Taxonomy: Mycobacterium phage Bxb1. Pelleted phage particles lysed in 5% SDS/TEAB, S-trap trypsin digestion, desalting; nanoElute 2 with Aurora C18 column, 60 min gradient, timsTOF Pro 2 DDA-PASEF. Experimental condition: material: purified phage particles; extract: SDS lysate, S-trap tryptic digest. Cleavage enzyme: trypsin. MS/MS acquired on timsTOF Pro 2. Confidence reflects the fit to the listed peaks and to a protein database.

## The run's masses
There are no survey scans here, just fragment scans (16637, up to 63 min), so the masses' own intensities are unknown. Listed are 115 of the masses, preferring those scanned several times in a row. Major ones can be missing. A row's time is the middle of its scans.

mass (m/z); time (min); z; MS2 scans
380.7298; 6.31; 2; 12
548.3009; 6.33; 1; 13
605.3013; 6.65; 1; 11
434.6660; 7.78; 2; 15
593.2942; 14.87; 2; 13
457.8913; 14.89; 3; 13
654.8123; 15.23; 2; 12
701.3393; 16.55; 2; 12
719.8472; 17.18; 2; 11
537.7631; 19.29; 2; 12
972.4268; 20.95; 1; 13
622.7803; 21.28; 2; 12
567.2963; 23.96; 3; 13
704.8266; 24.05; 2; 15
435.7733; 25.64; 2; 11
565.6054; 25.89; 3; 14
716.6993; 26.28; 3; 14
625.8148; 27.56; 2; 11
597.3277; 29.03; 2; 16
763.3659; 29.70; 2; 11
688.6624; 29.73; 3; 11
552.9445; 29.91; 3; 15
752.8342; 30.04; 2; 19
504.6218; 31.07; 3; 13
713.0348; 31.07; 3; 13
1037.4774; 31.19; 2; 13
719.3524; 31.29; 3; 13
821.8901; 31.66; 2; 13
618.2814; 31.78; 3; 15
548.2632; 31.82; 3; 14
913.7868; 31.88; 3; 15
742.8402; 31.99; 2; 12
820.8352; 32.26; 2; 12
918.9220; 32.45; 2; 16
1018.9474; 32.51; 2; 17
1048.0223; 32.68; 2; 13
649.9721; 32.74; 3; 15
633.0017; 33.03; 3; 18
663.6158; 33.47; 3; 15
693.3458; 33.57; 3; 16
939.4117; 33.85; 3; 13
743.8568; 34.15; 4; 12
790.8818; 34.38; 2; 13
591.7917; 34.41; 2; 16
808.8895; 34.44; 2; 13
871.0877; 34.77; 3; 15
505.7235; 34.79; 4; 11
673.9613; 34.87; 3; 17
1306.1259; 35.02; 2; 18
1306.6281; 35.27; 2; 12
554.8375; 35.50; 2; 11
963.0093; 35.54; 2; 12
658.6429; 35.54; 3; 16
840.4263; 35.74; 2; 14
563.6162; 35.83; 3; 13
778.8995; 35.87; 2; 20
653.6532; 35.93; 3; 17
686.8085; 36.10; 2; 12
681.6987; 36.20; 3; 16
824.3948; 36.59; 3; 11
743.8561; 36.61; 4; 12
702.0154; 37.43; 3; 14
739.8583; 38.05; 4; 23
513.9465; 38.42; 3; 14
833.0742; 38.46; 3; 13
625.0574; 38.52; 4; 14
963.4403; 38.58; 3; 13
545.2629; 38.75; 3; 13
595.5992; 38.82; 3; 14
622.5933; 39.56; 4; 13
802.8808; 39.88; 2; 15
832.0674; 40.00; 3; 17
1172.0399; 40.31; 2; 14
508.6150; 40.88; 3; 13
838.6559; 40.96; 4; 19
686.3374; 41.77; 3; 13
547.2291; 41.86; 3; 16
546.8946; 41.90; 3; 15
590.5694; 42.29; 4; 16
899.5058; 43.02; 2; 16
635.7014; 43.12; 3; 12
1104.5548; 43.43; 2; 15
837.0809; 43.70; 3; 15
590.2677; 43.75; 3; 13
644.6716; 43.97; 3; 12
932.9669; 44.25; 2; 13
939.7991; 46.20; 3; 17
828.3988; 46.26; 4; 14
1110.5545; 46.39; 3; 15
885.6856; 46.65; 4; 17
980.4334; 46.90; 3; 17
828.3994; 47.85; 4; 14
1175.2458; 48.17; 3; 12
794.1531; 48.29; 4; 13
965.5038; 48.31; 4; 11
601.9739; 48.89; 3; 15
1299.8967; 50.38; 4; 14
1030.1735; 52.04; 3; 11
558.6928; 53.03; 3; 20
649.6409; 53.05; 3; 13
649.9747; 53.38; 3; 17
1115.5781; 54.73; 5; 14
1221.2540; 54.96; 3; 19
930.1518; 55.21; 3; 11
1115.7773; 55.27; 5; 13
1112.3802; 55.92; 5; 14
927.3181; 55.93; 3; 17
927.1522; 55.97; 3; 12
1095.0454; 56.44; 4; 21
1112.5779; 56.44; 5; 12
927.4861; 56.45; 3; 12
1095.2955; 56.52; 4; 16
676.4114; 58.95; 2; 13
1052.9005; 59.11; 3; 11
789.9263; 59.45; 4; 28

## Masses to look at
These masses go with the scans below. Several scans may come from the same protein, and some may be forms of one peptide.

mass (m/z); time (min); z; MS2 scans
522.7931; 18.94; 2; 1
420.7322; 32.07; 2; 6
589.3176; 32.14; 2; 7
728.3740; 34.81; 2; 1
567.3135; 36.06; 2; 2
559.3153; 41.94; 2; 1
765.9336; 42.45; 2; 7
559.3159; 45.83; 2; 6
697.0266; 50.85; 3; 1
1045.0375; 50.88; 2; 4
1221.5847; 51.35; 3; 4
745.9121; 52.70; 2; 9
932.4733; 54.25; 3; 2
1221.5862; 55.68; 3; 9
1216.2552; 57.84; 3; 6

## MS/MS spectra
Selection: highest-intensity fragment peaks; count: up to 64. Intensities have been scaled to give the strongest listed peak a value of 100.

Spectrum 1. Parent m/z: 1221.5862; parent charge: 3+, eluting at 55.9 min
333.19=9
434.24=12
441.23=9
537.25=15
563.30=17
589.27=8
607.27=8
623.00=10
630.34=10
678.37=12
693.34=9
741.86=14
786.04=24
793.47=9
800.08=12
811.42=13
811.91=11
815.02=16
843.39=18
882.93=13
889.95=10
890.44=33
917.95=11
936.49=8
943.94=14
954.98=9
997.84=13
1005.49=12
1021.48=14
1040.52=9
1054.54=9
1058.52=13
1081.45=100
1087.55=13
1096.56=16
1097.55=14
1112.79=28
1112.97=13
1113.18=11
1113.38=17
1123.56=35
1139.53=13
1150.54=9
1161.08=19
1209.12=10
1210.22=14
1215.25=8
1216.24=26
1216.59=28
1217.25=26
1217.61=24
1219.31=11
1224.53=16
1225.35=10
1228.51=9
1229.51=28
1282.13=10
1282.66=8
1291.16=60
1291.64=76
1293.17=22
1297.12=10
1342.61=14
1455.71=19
Peptide call: ETFGTAPTSLAFNLGSM(+15.99)QGDLSGLQTSLESTATASR - low
Matched peaks: y_3 (333.19), y_4 (434.24), b_6-H2O (589.27), b_6 (607.27), y_7 (693.34), y_16^2 (811.42), b_10 (1005.49), b_11-H2O (1058.52), y_11 (1123.56)

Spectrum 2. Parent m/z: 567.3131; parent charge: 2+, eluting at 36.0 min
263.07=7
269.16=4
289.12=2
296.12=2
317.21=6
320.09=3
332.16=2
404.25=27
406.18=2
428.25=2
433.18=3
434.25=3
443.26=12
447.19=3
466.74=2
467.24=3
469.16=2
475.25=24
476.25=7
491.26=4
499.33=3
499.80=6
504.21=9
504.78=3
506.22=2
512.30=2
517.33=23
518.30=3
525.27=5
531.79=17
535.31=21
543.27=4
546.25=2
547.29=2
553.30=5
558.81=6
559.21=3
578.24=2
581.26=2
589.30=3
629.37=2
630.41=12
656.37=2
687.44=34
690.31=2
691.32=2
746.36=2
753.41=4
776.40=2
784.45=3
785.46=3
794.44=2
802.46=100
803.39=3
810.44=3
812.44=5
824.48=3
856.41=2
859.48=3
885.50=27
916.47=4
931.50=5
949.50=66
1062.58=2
Peptide call: ALM(+15.99)DGLLSGIK - high
Matched peaks: internal M(+15.99)D (263.07), y_3 (317.21), internal M(+15.99)DG (320.09), b_3 (332.16), y_4 (404.25), internal LM(+15.99)DG (433.18), y_9-CH4SO^2 (443.26), b_4 (447.19), y_9-NH3^2 (466.74), y_9^2 (475.25), y_5-H2O (499.33), y_10-CH4SO^2 (499.80), b_5 (504.21), y_5 (517.33), y_10^2 (531.79), prec-CH4SO^2 (535.31), y_6 (630.41), y_7 (687.44), b_8-CH4SO (753.41), y_8-H2O (784.45), y_8 (802.46), b_9-CH4SO (810.44), b_9-H2O (856.41), y_9-CH4SO (885.50), y_9-H2O (931.50), y_9 (949.50), y_10 (1062.58)

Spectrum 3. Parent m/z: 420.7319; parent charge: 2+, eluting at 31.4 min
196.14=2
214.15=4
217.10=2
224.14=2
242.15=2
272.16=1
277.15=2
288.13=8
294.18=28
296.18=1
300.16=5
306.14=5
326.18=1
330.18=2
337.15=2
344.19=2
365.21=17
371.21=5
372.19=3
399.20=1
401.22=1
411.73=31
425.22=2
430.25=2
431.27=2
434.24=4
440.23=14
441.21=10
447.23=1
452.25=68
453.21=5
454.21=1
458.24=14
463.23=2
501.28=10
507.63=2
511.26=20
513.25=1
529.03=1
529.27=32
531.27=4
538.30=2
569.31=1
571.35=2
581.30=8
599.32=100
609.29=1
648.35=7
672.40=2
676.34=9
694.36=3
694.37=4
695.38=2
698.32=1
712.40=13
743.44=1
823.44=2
Peptide call: QIFSAFK - high
Matched peaks: a_2 (214.15), b_2-H2O (224.14), b_2 (242.15), y_2-NH3 (277.15), internal FSA-H2O (288.13), y_2 (294.18), y_5^2 (300.16), internal FSA (306.14), y_3 (365.21), b_3-H2O (371.21), b_3-NH3 (372.19), prec-H2O^2 (411.73), y_4-H2O (434.24), y_4 (452.25), internal FSAF (453.21), b_4-H2O (458.24), b_5-H2O (529.27), y_5-H2O (581.30), y_5 (599.32), b_6-H2O (676.34), b_6 (694.36), y_6-NH3 (695.38), y_6 (712.40)

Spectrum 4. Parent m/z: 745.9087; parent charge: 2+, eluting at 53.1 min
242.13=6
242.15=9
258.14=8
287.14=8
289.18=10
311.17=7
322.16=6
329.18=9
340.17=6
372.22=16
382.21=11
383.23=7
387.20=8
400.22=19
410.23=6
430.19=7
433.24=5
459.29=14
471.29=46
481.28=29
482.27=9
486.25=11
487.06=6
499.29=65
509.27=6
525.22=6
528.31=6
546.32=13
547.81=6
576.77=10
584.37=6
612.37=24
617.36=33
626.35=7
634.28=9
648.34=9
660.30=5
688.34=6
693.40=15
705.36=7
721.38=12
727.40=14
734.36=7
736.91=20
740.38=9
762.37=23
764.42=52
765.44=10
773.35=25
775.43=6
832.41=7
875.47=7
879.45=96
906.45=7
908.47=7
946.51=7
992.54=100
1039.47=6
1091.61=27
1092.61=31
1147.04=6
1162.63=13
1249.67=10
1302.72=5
Peptide call: AGLSAVLDFASGIAAK - high
Matched peaks: b_3 (242.15), internal GLS (258.14), y_3 (289.18), b_4-H2O (311.17), b_4 (329.18), a_5 (372.22), b_5-H2O (382.21), b_5 (400.22), y_5 (459.29), a_6 (471.29), b_6-H2O (481.28), b_6 (499.29), y_6-H2O (528.31), y_6 (546.32), a_7 (584.37), b_7 (612.37), y_7 (617.36), b_8 (727.40), prec-H2O^2 (736.91), y_8 (764.42), y_9 (879.45), y_10 (992.54), y_11 (1091.61), y_11 M+1 (1092.61), y_12 (1162.63), y_13 (1249.67)

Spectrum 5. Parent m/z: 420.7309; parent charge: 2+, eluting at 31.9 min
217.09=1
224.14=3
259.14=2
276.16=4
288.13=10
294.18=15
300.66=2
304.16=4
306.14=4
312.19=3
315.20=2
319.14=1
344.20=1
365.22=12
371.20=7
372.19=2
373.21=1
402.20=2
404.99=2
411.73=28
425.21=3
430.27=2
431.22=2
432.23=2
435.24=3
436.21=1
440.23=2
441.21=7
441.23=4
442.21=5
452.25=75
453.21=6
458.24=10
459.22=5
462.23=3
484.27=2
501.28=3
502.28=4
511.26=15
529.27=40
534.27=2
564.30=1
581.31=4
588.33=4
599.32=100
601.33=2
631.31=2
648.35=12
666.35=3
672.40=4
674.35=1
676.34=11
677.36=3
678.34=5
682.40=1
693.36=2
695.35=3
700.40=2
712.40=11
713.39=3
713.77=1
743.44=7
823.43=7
Same precursor as scan 3 and at about the same time. Recurring here: that scan's y_2, y_3, y_4, y_5 and y_6.
Peptide call: QIFSAFK - high
Matched peaks: b_2-H2O (224.14), internal FSA-H2O (288.13), y_2 (294.18), internal FSA (306.14), y_3 (365.22), b_3-H2O (371.20), b_3-NH3 (372.19), prec-H2O^2 (411.73), y_4 (452.25), internal FSAF (453.21), b_4-H2O (458.24), b_4-NH3 (459.22), b_5-H2O (529.27), y_5-H2O (581.31), y_5 (599.32), b_6-H2O (676.34), y_6 (712.40)

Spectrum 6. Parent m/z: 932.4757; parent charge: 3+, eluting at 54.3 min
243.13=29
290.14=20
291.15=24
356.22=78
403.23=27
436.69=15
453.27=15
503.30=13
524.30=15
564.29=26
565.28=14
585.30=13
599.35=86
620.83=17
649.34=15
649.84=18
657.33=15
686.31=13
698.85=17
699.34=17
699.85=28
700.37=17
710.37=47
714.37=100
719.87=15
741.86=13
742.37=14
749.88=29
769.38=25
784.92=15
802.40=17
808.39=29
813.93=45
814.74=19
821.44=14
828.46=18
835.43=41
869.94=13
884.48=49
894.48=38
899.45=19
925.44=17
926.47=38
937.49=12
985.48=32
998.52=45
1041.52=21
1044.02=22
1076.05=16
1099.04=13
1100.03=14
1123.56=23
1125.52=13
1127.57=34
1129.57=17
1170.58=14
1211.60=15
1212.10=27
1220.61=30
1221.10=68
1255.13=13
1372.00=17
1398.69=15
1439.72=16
Peptide call: ELIPAGEALM(+15.99)EGLGTGIENGLDPVLDR - high
Matched peaks: b_2 (243.13), y_2 (290.14), b_3 (356.22), y_3 (403.23), b_4 (453.27), b_5 (524.30), y_10^2 (564.29), y_5 (599.35), y_11^2 (620.83), y_12^2 (649.34), y_12^2 M+1 (649.84), y_13^2 (699.85), b_7 (710.37), y_6 (714.37), y_14-NH3^2 (719.87), y_15^2 (784.92), y_8 (884.48), b_9 (894.48), prec-H2O^3 (926.47), y_9 (998.52), b_10 (1041.52), y_21-H2O^2 (1099.04), y_10 (1127.57), b_11 (1170.58), y_24-H2O^2 (1211.60), y_24-NH3^2 (1212.10), y_24^2 (1220.61), y_24^2 M+1 (1221.10), y_13 (1398.69)

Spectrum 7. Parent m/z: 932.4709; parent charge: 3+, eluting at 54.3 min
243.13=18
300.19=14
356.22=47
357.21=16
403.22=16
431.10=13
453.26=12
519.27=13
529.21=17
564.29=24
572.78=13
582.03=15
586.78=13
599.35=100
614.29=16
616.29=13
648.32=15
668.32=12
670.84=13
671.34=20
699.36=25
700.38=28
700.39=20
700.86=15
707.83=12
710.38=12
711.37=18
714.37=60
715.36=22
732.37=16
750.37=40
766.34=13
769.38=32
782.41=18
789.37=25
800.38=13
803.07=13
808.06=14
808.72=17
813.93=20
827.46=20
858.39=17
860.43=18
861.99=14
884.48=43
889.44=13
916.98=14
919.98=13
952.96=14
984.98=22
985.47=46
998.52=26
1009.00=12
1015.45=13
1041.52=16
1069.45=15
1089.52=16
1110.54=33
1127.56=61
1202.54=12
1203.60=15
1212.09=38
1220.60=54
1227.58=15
Same precursor as scan 6 and at about the same time. Recurring here: that scan's y_3, y_5, y_6, y_8, y_9, y_10, y_10^2 and y_24^2.
Peptide call: ELIPAGEALM(+15.99)EGLGTGIENGLDPVLDR - high
Matched peaks: b_2 (243.13), b_3 (356.22), y_3 (403.22), b_4 (453.26), y_10^2 (564.29), y_5 (599.35), b_7 (710.38), y_6 (714.37), y_7 (827.46), y_8 (884.48), y_9 (998.52), b_10 (1041.52), y_10-NH3 (1110.54), y_10 (1127.56), y_24-NH3^2 (1212.09), y_24^2 (1220.60), b_12 (1227.58)

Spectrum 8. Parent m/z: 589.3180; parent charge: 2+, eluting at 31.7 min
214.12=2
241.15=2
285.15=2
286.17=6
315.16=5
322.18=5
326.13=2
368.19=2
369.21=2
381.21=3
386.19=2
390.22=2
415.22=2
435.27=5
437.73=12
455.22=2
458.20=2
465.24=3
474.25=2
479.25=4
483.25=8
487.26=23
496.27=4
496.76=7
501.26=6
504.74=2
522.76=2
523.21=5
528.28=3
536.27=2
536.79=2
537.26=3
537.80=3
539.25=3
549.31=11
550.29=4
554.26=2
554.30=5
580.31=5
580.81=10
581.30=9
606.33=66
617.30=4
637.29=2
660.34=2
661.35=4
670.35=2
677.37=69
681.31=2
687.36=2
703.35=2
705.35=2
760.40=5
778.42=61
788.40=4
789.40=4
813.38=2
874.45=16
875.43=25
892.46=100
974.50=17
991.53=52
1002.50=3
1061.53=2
Peptide call: SVVNTAGNIFR - high
Matched peaks: internal VN (214.12), internal GNI (285.15), b_3 (286.17), y_2 (322.18), y_3 (435.27), y_8-H2O^2 (437.73), b_5-H2O (483.25), y_9-H2O^2 (487.26), y_9^2 (496.27), b_5 (501.26), y_10-H2O^2 (536.79), y_4 (549.31), b_6-H2O (554.30), prec-H2O^2 (580.31), prec-NH3^2 (580.81), y_5 (606.33), y_6-NH3 (660.34), y_6 (677.37), y_7-H2O (760.40), y_7 (778.42), y_8-H2O (874.45), y_8-NH3 (875.43), y_8 (892.46), y_9-NH3 (974.50), y_9 (991.53)

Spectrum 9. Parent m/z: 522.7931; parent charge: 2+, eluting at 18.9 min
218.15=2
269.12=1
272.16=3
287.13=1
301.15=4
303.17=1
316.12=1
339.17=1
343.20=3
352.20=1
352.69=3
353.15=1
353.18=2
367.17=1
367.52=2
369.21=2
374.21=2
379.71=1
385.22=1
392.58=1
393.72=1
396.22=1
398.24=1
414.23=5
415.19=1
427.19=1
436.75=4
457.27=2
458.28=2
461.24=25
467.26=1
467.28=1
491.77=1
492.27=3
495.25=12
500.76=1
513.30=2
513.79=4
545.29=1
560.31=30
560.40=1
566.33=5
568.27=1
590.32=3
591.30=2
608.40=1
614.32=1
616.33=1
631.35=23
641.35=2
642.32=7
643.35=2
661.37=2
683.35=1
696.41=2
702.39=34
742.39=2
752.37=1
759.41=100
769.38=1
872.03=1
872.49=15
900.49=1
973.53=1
Peptide call: ATIGAAVSAGAR - high
Matched peaks: internal TIG (272.16), internal SAGA (287.13), y_3 (303.17), b_4 (343.20), y_4 (374.21), b_5-H2O (396.22), b_5 (414.23), y_10^2 (436.75), y_5 (461.24), b_6-H2O (467.26), prec-H2O^2 (513.79), y_6 (560.31), b_7-H2O (566.33), y_7-NH3 (614.32), y_7 (631.35), y_8 (702.39), y_9 (759.41), y_10 (872.49), y_11 (973.53)

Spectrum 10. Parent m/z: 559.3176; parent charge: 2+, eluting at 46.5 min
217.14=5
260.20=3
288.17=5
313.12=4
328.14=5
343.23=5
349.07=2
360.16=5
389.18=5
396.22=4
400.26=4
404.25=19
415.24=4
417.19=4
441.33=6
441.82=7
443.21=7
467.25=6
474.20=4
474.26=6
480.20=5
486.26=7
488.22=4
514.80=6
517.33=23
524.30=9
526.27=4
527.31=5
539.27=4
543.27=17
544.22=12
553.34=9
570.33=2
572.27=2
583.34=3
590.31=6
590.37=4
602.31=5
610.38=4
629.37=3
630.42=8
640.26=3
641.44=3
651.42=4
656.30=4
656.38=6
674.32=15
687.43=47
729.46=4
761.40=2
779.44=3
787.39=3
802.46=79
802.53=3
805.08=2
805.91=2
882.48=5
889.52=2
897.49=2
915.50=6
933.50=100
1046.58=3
Compared with scan 2, this peptide measures about 15.99 Da lighter. The peaks in common include scan 2's y_4, y_5, y_6, y_7 and y_8. Moved by the same mass, divided by the ion's charge: scan 2's b_5 to 488.22, y_9 to 933.50, y_9^2 to 467.25, y_10 to 1046.58.
Peptide call: ALMDGLLSGIK - high
Matched peaks: y_2 (260.20), a_3 (288.17), internal LMD (360.16), y_4 (404.25), y_9^2 (467.25), b_5 (488.22), y_10-H2O^2 (514.80), y_5 (517.33), y_6 (630.42), y_7 (687.43), y_8 (802.46), y_9-H2O (915.50), y_9 (933.50), y_10 (1046.58)

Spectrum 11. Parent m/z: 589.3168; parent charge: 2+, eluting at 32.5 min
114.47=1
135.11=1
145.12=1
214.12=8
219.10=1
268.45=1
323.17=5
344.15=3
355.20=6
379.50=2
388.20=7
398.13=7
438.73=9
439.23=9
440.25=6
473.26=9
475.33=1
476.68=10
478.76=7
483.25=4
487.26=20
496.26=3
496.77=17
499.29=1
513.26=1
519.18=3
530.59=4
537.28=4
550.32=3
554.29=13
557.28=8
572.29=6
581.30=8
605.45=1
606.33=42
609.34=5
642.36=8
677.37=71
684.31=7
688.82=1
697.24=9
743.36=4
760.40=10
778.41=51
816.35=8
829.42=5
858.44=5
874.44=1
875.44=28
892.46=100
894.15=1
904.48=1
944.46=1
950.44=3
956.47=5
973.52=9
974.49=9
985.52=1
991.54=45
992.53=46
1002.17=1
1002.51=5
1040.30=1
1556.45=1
The same precursor as scan 8. Shared peaks include that scan's y_5, y_6, y_7, y_8, y_9 and y_9^2.
Peptide call: SVVNTAGNIFR - high
Matched peaks: internal VN (214.12), b_5-H2O (483.25), y_9-H2O^2 (487.26), y_9^2 (496.26), y_10-NH3^2 (537.28), b_6-H2O (554.29), b_6 (572.29), y_5 (606.33), y_6 (677.37), b_8 (743.36), y_7-H2O (760.40), y_7 (778.41), y_8-H2O (874.44), y_8-NH3 (875.44), y_8 (892.46), y_9-H2O (973.52), y_9-NH3 (974.49), b_10-H2O (985.52), y_9 (991.54)

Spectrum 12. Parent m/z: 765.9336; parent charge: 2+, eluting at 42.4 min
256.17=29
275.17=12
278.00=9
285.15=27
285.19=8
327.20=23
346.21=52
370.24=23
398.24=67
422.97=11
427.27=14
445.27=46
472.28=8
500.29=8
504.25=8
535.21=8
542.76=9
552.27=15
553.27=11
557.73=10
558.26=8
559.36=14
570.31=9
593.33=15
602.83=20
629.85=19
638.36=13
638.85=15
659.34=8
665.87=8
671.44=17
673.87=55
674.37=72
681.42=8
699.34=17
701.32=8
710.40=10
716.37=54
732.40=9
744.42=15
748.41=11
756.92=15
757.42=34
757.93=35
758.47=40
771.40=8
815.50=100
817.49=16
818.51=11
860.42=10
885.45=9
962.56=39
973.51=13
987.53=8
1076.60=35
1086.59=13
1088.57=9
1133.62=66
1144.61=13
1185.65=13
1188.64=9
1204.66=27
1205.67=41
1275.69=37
Peptide call: IAAAAGNFGSILVAAGK - high
Matched peaks: b_3 (256.17), y_3 (275.17), internal AAAA (285.15), b_4 (327.20), y_4 (346.21), a_5 (370.24), b_5 (398.24), y_5 (445.27), b_7-NH3 (552.27), y_13^2 (602.83), y_14-NH3^2 (629.85), y_14^2 (638.36), y_7 (671.44), y_15^2 (673.87), y_15^2 M+1 (674.37), b_8-NH3 (699.34), b_8 (716.37), prec-H2O^2 (756.92), prec-NH3^2 (757.42), prec-NH3^2 M+1 (757.93), y_8 (758.47), y_9 (815.50), b_10 (860.42), y_10 (962.56), b_11 (973.51), y_11 (1076.60), b_12 (1086.59), y_12 (1133.62), b_13 (1185.65), y_13 (1204.66), y_13 M+1 (1205.67), y_14 (1275.69)

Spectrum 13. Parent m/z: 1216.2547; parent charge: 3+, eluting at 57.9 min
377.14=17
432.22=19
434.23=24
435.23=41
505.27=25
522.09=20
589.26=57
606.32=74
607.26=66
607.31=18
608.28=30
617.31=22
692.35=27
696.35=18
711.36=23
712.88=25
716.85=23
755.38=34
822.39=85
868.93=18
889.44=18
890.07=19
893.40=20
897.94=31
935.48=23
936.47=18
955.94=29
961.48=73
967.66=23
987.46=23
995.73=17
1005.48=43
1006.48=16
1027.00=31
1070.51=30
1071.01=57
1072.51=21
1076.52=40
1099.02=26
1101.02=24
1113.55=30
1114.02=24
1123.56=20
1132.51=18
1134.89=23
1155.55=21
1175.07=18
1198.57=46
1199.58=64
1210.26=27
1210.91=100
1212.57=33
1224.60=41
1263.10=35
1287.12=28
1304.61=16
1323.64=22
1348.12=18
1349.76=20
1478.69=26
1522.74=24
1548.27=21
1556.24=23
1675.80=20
Peptide call: ETFGTAPTSLAFNLGSMQGDLSGLQTSLESTATASR - high
Matched peaks: y_4 (434.23), y_5 (505.27), b_6-H2O (589.26), y_6 (606.32), b_6 (607.26), y_12-H2O^2 (617.31), y_14^2 (711.36), y_8 (822.39), y_17^2 (868.93), y_9 (935.48), y_19^2 (961.48), b_10-H2O (987.46), b_10 (1005.48), y_20^2 (1027.00), y_21^2 (1070.51), b_11 (1076.52), y_22^2 (1099.02), y_11 (1123.56), y_23^2 (1155.55), prec-H2O^3 (1210.26), y_24^2 (1212.57), y_31^2 (1556.24)

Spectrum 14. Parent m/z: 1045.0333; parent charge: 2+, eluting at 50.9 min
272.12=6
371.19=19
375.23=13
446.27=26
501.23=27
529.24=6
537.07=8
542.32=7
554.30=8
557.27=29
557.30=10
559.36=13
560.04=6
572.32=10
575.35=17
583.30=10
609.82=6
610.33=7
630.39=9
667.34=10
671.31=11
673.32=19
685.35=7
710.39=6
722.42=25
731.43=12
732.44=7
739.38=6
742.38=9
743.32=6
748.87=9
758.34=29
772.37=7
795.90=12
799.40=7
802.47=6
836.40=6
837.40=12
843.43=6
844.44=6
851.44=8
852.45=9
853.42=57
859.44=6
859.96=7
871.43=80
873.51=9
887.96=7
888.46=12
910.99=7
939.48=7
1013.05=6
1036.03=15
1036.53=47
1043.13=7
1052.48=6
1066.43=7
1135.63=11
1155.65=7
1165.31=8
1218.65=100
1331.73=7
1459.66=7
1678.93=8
Peptide call: AAEVWNSIPTM(+15.99)AATAIASIR - high
Matched peaks: b_3 (272.12), b_4 (371.19), y_3 (375.23), y_4 (446.27), internal EVWN (529.24), y_5-NH3 (542.32), b_5 (557.27), y_5 (559.36), y_12^2 (609.82), y_6 (630.39), b_6 (671.31), y_7 (731.43), b_7 (758.34), y_8 (802.47), a_8 (843.43), a_8 M+1 (844.44), y_16-NH3^2 (851.44), b_8-H2O (853.42), y_16^2 (859.96), b_8 (871.43), y_9 (873.51), prec-H2O^2 (1036.03), prec-NH3^2 (1036.53), b_10-NH3 (1052.48), y_12 (1218.65), y_13 (1331.73), b_14 (1459.66)

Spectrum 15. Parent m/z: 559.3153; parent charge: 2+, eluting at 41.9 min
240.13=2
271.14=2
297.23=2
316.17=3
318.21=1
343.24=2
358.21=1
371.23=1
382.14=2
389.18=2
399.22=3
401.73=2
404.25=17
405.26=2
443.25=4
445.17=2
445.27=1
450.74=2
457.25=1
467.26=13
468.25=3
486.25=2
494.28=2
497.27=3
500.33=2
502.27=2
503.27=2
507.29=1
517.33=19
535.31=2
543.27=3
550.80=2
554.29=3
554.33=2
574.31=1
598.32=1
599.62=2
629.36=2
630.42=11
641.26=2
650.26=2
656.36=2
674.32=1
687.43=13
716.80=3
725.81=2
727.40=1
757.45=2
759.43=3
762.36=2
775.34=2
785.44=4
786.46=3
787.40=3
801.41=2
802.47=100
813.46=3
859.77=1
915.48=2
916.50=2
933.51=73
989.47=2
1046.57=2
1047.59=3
The same precursor as scan 10, but 5 min earlier. Recurring here: scan 10's y_4, y_5, y_6, y_7, y_8, y_9 and y_9^2.
Peptide call: ALMDGLLSGIK - high
Matched peaks: b_3 (316.17), y_8^2 (401.73), y_4 (404.25), y_9^2 (467.26), y_5 (517.33), prec-NH3^2 (550.80), y_6 (630.42), y_7 (687.43), y_8-NH3 (785.44), b_8 (801.41), y_8 (802.47), y_9-H2O (915.48), y_9 (933.51)

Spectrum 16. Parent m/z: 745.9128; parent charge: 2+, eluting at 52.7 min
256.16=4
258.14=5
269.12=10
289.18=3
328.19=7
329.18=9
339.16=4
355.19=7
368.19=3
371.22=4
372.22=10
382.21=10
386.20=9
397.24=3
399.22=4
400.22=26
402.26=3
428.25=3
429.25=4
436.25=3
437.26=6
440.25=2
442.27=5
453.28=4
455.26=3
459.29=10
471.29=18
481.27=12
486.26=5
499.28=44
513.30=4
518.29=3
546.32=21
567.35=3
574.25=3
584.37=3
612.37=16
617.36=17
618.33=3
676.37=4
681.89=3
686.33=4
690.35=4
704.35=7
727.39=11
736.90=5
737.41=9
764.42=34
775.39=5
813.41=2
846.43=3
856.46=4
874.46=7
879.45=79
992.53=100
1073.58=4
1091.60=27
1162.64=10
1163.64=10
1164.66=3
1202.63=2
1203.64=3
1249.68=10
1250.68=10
Same precursor as scan 4 and at about the same time. The peaks in common include scan 4's y_6, y_7, y_8, y_9, y_10, y_11, y_12 and y_13.
Peptide call: AGLSAVLDFASGIAAK - high
Matched peaks: internal IAA (256.16), internal GLS (258.14), y_3 (289.18), internal VLD (328.19), b_4 (329.18), a_5 (372.22), b_5-H2O (382.21), internal AVLD (399.22), b_5 (400.22), y_5-NH3 (442.27), y_5 (459.29), a_6 (471.29), b_6-H2O (481.27), b_6 (499.28), y_6 (546.32), a_7 (584.37), b_7 (612.37), y_7 (617.36), y_14^2 (681.89), b_8 (727.39), prec-H2O^2 (736.90), prec-H2O^2 M+1 (737.41), y_8 (764.42), b_9 (874.46), y_9 (879.45), y_10 (992.53), y_11 (1091.60), y_12 (1162.64), y_12 M+1 (1163.64), b_13 (1202.63), b_13 M+1 (1203.64), y_13 (1249.68), y_13 M+1 (1250.68)

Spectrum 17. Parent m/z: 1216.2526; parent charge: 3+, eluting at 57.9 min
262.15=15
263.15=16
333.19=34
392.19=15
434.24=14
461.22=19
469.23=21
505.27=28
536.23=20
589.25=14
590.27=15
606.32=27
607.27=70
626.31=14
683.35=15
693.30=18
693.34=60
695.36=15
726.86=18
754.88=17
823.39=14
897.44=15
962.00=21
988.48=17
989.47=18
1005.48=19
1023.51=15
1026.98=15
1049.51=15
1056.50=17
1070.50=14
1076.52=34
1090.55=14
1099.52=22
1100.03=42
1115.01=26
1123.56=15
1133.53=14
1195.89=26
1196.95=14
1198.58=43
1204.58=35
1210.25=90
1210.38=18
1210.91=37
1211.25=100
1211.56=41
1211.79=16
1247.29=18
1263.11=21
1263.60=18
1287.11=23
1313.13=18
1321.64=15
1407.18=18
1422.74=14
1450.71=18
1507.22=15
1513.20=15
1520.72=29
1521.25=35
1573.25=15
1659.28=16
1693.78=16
Same precursor as scan 13 and at about the same time. The peaks in common include that scan's b_10, b_11, y_4, y_5, y_6, y_11, y_20^2 and y_21^2.
Peptide call: ETFGTAPTSLAFNLGSMQGDLSGLQTSLESTATASR - fairly high
Matched peaks: y_2 (262.15), y_3 (333.19), y_4 (434.24), y_5 (505.27), b_5 (536.23), b_6-H2O (589.25), y_6 (606.32), b_6 (607.27), y_12^2 (626.31), y_7 (693.34), y_15^2 (754.88), y_18^2 (897.44), b_10 (1005.48), y_20^2 (1026.98), y_21^2 (1070.50), b_11 (1076.52), y_11 (1123.56), prec-H2O^3 (1210.25), y_26-NH3^2 (1313.13), y_26^2 (1321.64), b_14 (1450.71), y_30^2 (1520.72)

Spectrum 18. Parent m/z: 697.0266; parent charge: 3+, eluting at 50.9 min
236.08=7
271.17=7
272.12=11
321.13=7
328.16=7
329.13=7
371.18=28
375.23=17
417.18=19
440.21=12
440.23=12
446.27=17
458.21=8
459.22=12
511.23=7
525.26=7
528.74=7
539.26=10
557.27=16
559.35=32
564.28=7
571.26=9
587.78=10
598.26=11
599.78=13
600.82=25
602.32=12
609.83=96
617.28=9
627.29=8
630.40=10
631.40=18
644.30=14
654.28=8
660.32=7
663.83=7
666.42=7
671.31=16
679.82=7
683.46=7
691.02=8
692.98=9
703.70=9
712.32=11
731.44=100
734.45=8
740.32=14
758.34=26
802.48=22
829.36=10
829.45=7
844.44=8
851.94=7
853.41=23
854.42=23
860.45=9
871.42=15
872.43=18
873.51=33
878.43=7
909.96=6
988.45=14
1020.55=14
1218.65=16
The same neutral mass as scan 14, at another charge and at about the same time. Recurring here: scan 14's y_4, y_5, y_6, y_7, y_8, y_9, y_12 and y_12^2.
Peptide call: AAEVWNSIPTM(+15.99)AATAIASIR - high
Matched peaks: b_3 (272.12), y_3 (375.23), internal PTM(+15.99)A (417.18), y_4 (446.27), b_5-H2O (539.26), b_5 (557.27), y_5 (559.35), y_12-H2O^2 (600.82), y_12^2 (609.83), y_6 (630.40), b_6 (671.31), prec-H2O^3 (691.02), y_7 (731.44), b_7 (758.34), y_8 (802.48), b_8-H2O (853.41), b_8-H2O M+1 (854.42), b_8 (871.42), y_9 (873.51), y_10 (1020.55), y_12 (1218.65)

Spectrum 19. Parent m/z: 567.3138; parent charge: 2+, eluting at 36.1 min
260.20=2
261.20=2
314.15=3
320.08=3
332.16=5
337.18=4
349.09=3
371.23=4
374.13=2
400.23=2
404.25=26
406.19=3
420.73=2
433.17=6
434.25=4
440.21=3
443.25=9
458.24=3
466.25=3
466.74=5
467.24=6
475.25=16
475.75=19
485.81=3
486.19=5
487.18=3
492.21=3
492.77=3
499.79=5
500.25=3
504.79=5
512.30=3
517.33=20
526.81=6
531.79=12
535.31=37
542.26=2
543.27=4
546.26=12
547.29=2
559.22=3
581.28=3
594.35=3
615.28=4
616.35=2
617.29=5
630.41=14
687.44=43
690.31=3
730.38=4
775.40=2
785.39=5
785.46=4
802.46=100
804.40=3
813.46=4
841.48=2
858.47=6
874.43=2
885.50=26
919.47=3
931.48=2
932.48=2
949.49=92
The same precursor as scan 2 and at about the same time. The peaks in common include scan 2's y_4, y_5, y_6, y_7, y_8, y_9, y_9^2 and y_10^2.
Peptide call: ALM(+15.99)DGLLSGIK - high
Matched peaks: y_2 (260.20), b_3-H2O (314.15), b_3 (332.16), internal GLLS (371.23), y_4 (404.25), internal LM(+15.99)DG (433.17), y_9-CH4SO^2 (443.25), y_9-H2O^2 (466.25), y_9-NH3^2 (466.74), y_9^2 (475.25), y_9^2 M+1 (475.75), b_5-H2O (486.19), y_10-CH4SO^2 (499.79), y_5 (517.33), y_10^2 (531.79), prec-CH4SO^2 (535.31), b_6 (617.29), y_6 (630.41), y_7 (687.44), b_7 (730.38), y_8 (802.46), b_9 (874.43), y_9-CH4SO (885.50), y_9-H2O (931.48), y_9-NH3 (932.48), y_9 (949.49)

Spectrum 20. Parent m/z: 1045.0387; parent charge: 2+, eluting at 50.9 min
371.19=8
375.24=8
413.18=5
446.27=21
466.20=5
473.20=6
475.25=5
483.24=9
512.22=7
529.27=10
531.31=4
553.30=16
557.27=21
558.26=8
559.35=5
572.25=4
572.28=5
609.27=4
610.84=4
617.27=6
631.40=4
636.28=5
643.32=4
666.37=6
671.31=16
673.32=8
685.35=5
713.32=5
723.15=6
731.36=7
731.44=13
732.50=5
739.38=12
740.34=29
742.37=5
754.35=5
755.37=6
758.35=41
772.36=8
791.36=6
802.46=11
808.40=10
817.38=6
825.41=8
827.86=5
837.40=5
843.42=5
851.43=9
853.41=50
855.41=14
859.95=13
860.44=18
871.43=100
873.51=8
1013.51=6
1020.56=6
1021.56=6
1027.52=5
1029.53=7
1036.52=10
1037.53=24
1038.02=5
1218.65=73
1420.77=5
The same neutral mass as scan 18, at another charge and at about the same time. The peaks in common include scan 18's y_3, y_4, y_5, y_7, y_8, y_9, y_10 and y_12.
Peptide call: AAEVWNSIPTM(+15.99)AATAIASIR - high
Matched peaks: b_4 (371.19), y_3 (375.24), y_4 (446.27), a_5 (529.27), b_5 (557.27), y_5 (559.35), a_6 (643.32), y_13^2 (666.37), b_6 (671.31), y_7 (731.44), b_7-H2O (740.34), b_7 (758.35), y_8 (802.46), y_16-NH3^2 (851.43), b_8-H2O (853.41), y_16^2 (859.95), y_16^2 M+1 (860.44), b_8 (871.43), y_9 (873.51), y_10 (1020.56), prec-NH3^2 (1036.52), y_12 (1218.65)

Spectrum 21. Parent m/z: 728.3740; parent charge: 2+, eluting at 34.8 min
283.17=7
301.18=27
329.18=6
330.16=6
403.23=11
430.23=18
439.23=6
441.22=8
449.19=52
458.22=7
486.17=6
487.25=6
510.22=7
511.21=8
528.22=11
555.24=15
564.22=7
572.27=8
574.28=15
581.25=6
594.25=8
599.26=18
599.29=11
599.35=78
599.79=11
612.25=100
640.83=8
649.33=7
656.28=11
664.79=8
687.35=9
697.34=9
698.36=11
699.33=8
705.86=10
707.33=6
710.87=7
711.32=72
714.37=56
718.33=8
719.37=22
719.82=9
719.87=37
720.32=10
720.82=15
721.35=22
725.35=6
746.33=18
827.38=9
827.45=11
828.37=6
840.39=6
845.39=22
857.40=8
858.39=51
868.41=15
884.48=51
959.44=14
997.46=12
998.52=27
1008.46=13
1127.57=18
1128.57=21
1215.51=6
Compared with scan 7, this peptide measures about 1339.66 Da lighter. Recurring here: scan 7's y_3, y_5, y_6, y_7, y_8, y_9 and y_10.
Peptide call: GTGIENGLDPVLDR - high
Matched peaks: a_4 (301.18), b_4 (329.18), y_3 (403.23), a_5 (430.23), b_5 (458.22), b_6-NH3 (555.24), b_6 (572.27), y_5 (599.35), b_7-NH3 (612.25), y_12-NH3^2 (640.83), y_12^2 (649.33), y_6-NH3 (697.34), y_6 (714.37), prec-H2O^2 (719.37), prec-NH3^2 (719.87), b_8-NH3 (725.35), y_7 (827.45), b_9 (857.40), y_8 (884.48), y_9 (998.52), y_10 (1127.57), y_10 M+1 (1128.57)

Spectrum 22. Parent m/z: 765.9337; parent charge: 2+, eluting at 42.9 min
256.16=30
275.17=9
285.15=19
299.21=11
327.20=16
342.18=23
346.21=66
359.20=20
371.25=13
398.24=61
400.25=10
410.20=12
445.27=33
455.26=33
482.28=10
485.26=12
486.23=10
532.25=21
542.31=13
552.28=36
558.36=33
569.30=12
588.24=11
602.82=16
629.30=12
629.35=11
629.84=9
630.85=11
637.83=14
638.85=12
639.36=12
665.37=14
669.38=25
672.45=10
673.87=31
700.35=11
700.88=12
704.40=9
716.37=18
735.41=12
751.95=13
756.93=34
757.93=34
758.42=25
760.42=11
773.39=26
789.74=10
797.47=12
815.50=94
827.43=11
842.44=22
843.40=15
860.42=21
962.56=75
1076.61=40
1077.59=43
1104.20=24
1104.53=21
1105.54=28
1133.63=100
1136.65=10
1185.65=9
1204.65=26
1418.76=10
The same precursor as scan 12 and at about the same time. Recurring here: that scan's y_5, y_9, y_10, y_11, y_12, y_13, y_13^2 and y_15^2.
Peptide call: IAAAAGNFGSILVAAGK - high
Matched peaks: b_3 (256.16), y_3 (275.17), internal AAAA (285.15), a_4 (299.21), b_4 (327.20), y_4 (346.21), b_5 (398.24), y_5 (445.27), b_6 (455.26), b_7-NH3 (552.28), y_6 (558.36), b_7 (569.30), y_13^2 (602.82), y_14-H2O^2 (629.35), y_14-NH3^2 (629.84), y_15-NH3^2 (665.37), y_15^2 (673.87), y_16-NH3^2 (700.88), b_8 (716.37), prec-H2O^2 (756.93), b_9 (773.39), y_9-H2O (797.47), y_9 (815.50), b_10-NH3 (843.40), b_10 (860.42), y_10 (962.56), y_11 (1076.61), y_12 (1133.63), b_13 (1185.65), y_13 (1204.65)

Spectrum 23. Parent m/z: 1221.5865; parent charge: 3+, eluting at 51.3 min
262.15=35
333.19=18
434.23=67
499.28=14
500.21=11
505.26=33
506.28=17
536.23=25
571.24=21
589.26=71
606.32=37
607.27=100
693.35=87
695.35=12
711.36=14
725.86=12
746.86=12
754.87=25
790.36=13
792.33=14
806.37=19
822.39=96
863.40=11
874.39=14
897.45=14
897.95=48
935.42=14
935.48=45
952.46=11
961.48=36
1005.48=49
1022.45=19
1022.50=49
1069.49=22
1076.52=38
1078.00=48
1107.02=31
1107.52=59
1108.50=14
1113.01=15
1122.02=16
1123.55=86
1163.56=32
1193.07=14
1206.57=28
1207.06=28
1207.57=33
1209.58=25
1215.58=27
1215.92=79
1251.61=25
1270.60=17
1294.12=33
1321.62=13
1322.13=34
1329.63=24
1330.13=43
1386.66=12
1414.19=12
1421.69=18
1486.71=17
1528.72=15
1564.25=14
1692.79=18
Compared with scan 13, this peptide measures about 16.00 Da heavier. The peaks in common include that scan's y_4, y_5, y_6, y_8, y_9, y_11, y_14^2 and y_19^2. Shifted by that mass, divided by the ion's charge: that scan's y_22^2 to 1107.02, y_23^2 to 1163.56, y_31^2 to 1564.25.
Peptide call: ETFGTAPTSLAFNLGSM(+15.99)QGDLSGLQTSLESTATASR - high
Matched peaks: y_2 (262.15), y_3 (333.19), y_4 (434.23), y_5 (505.26), b_5 (536.23), b_6-H2O (589.26), y_6 (606.32), b_6 (607.27), y_7 (693.35), y_14^2 (711.36), y_15^2 (754.87), y_8 (822.39), b_9-H2O (874.39), y_18^2 (897.45), y_9 (935.48), y_19-H2O^2 (952.46), y_19^2 (961.48), b_10 (1005.48), y_10 (1022.50), y_21-H2O^2 (1069.49), b_11 (1076.52), y_22^2 (1107.02), y_22^2 M+1 (1107.52), y_11 (1123.55), y_23^2 (1163.56), prec-H2O^3 (1215.58), prec-NH3^3 (1215.92), y_12 (1251.61), y_25^2 (1294.12), y_26^2 (1329.63), y_26^2 M+1 (1330.13), y_30^2 (1528.72), y_31^2 (1564.25)

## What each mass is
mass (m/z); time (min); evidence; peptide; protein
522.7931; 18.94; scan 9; ATIGAAVSAGAR; Tapemeasure protein (Q9B099)
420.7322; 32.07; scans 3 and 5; QIFSAFK; Tapemeasure protein (Q9B099)
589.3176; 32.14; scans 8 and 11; SVVNTAGNIFR; Tapemeasure protein (Q9B099)
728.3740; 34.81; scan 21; GTGIENGLDPVLDR; Tapemeasure protein (Q9B099)
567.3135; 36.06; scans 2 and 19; ALM(+15.99)DGLLSGIK; Tapemeasure protein (Q9B099)
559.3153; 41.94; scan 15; ALMDGLLSGIK; Tapemeasure protein (Q9B099)
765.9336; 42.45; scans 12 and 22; IAAAAGNFGSILVAAGK; Tapemeasure protein (Q9B099)
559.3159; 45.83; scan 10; ALMDGLLSGIK; Tapemeasure protein (Q9B099)
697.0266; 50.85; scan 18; AAEVWNSIPTM(+15.99)AATAIASIR; Tapemeasure protein (Q9B099)
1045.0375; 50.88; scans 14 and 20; AAEVWNSIPTM(+15.99)AATAIASIR; Tapemeasure protein (Q9B099)
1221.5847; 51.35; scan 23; ETFGTAPTSLAFNLGSM(+15.99)QGDLSGLQTSLESTATASR; Tapemeasure protein (Q9B099)
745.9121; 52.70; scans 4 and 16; AGLSAVLDFASGIAAK; Tapemeasure protein (Q9B099)
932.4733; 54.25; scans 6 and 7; ELIPAGEALM(+15.99)EGLGTGIENGLDPVLDR; Tapemeasure protein (Q9B099)
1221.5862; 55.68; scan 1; ETFGTAPTSLAFNLGSM(+15.99)QGDLSGLQTSLESTATASR (uncertain); Tapemeasure protein (Q9B099), if the peptide is right
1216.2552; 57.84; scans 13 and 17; ETFGTAPTSLAFNLGSMQGDLSGLQTSLESTATASR; Tapemeasure protein (Q9B099)

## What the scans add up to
- Scans 2, 3, 4, 5, 6, 7, 8, 9, 10, 11, 12, 13, 14, 15, 16, 17, 18, 19, 20, 21, 22 and 23: 10 peptides of Tapemeasure protein (22, Q9B099). These scans cover residues 392-411, 437-459, 505-548, 562-588 and 595-637 of its 823 residues. Scan 1 may belong here too.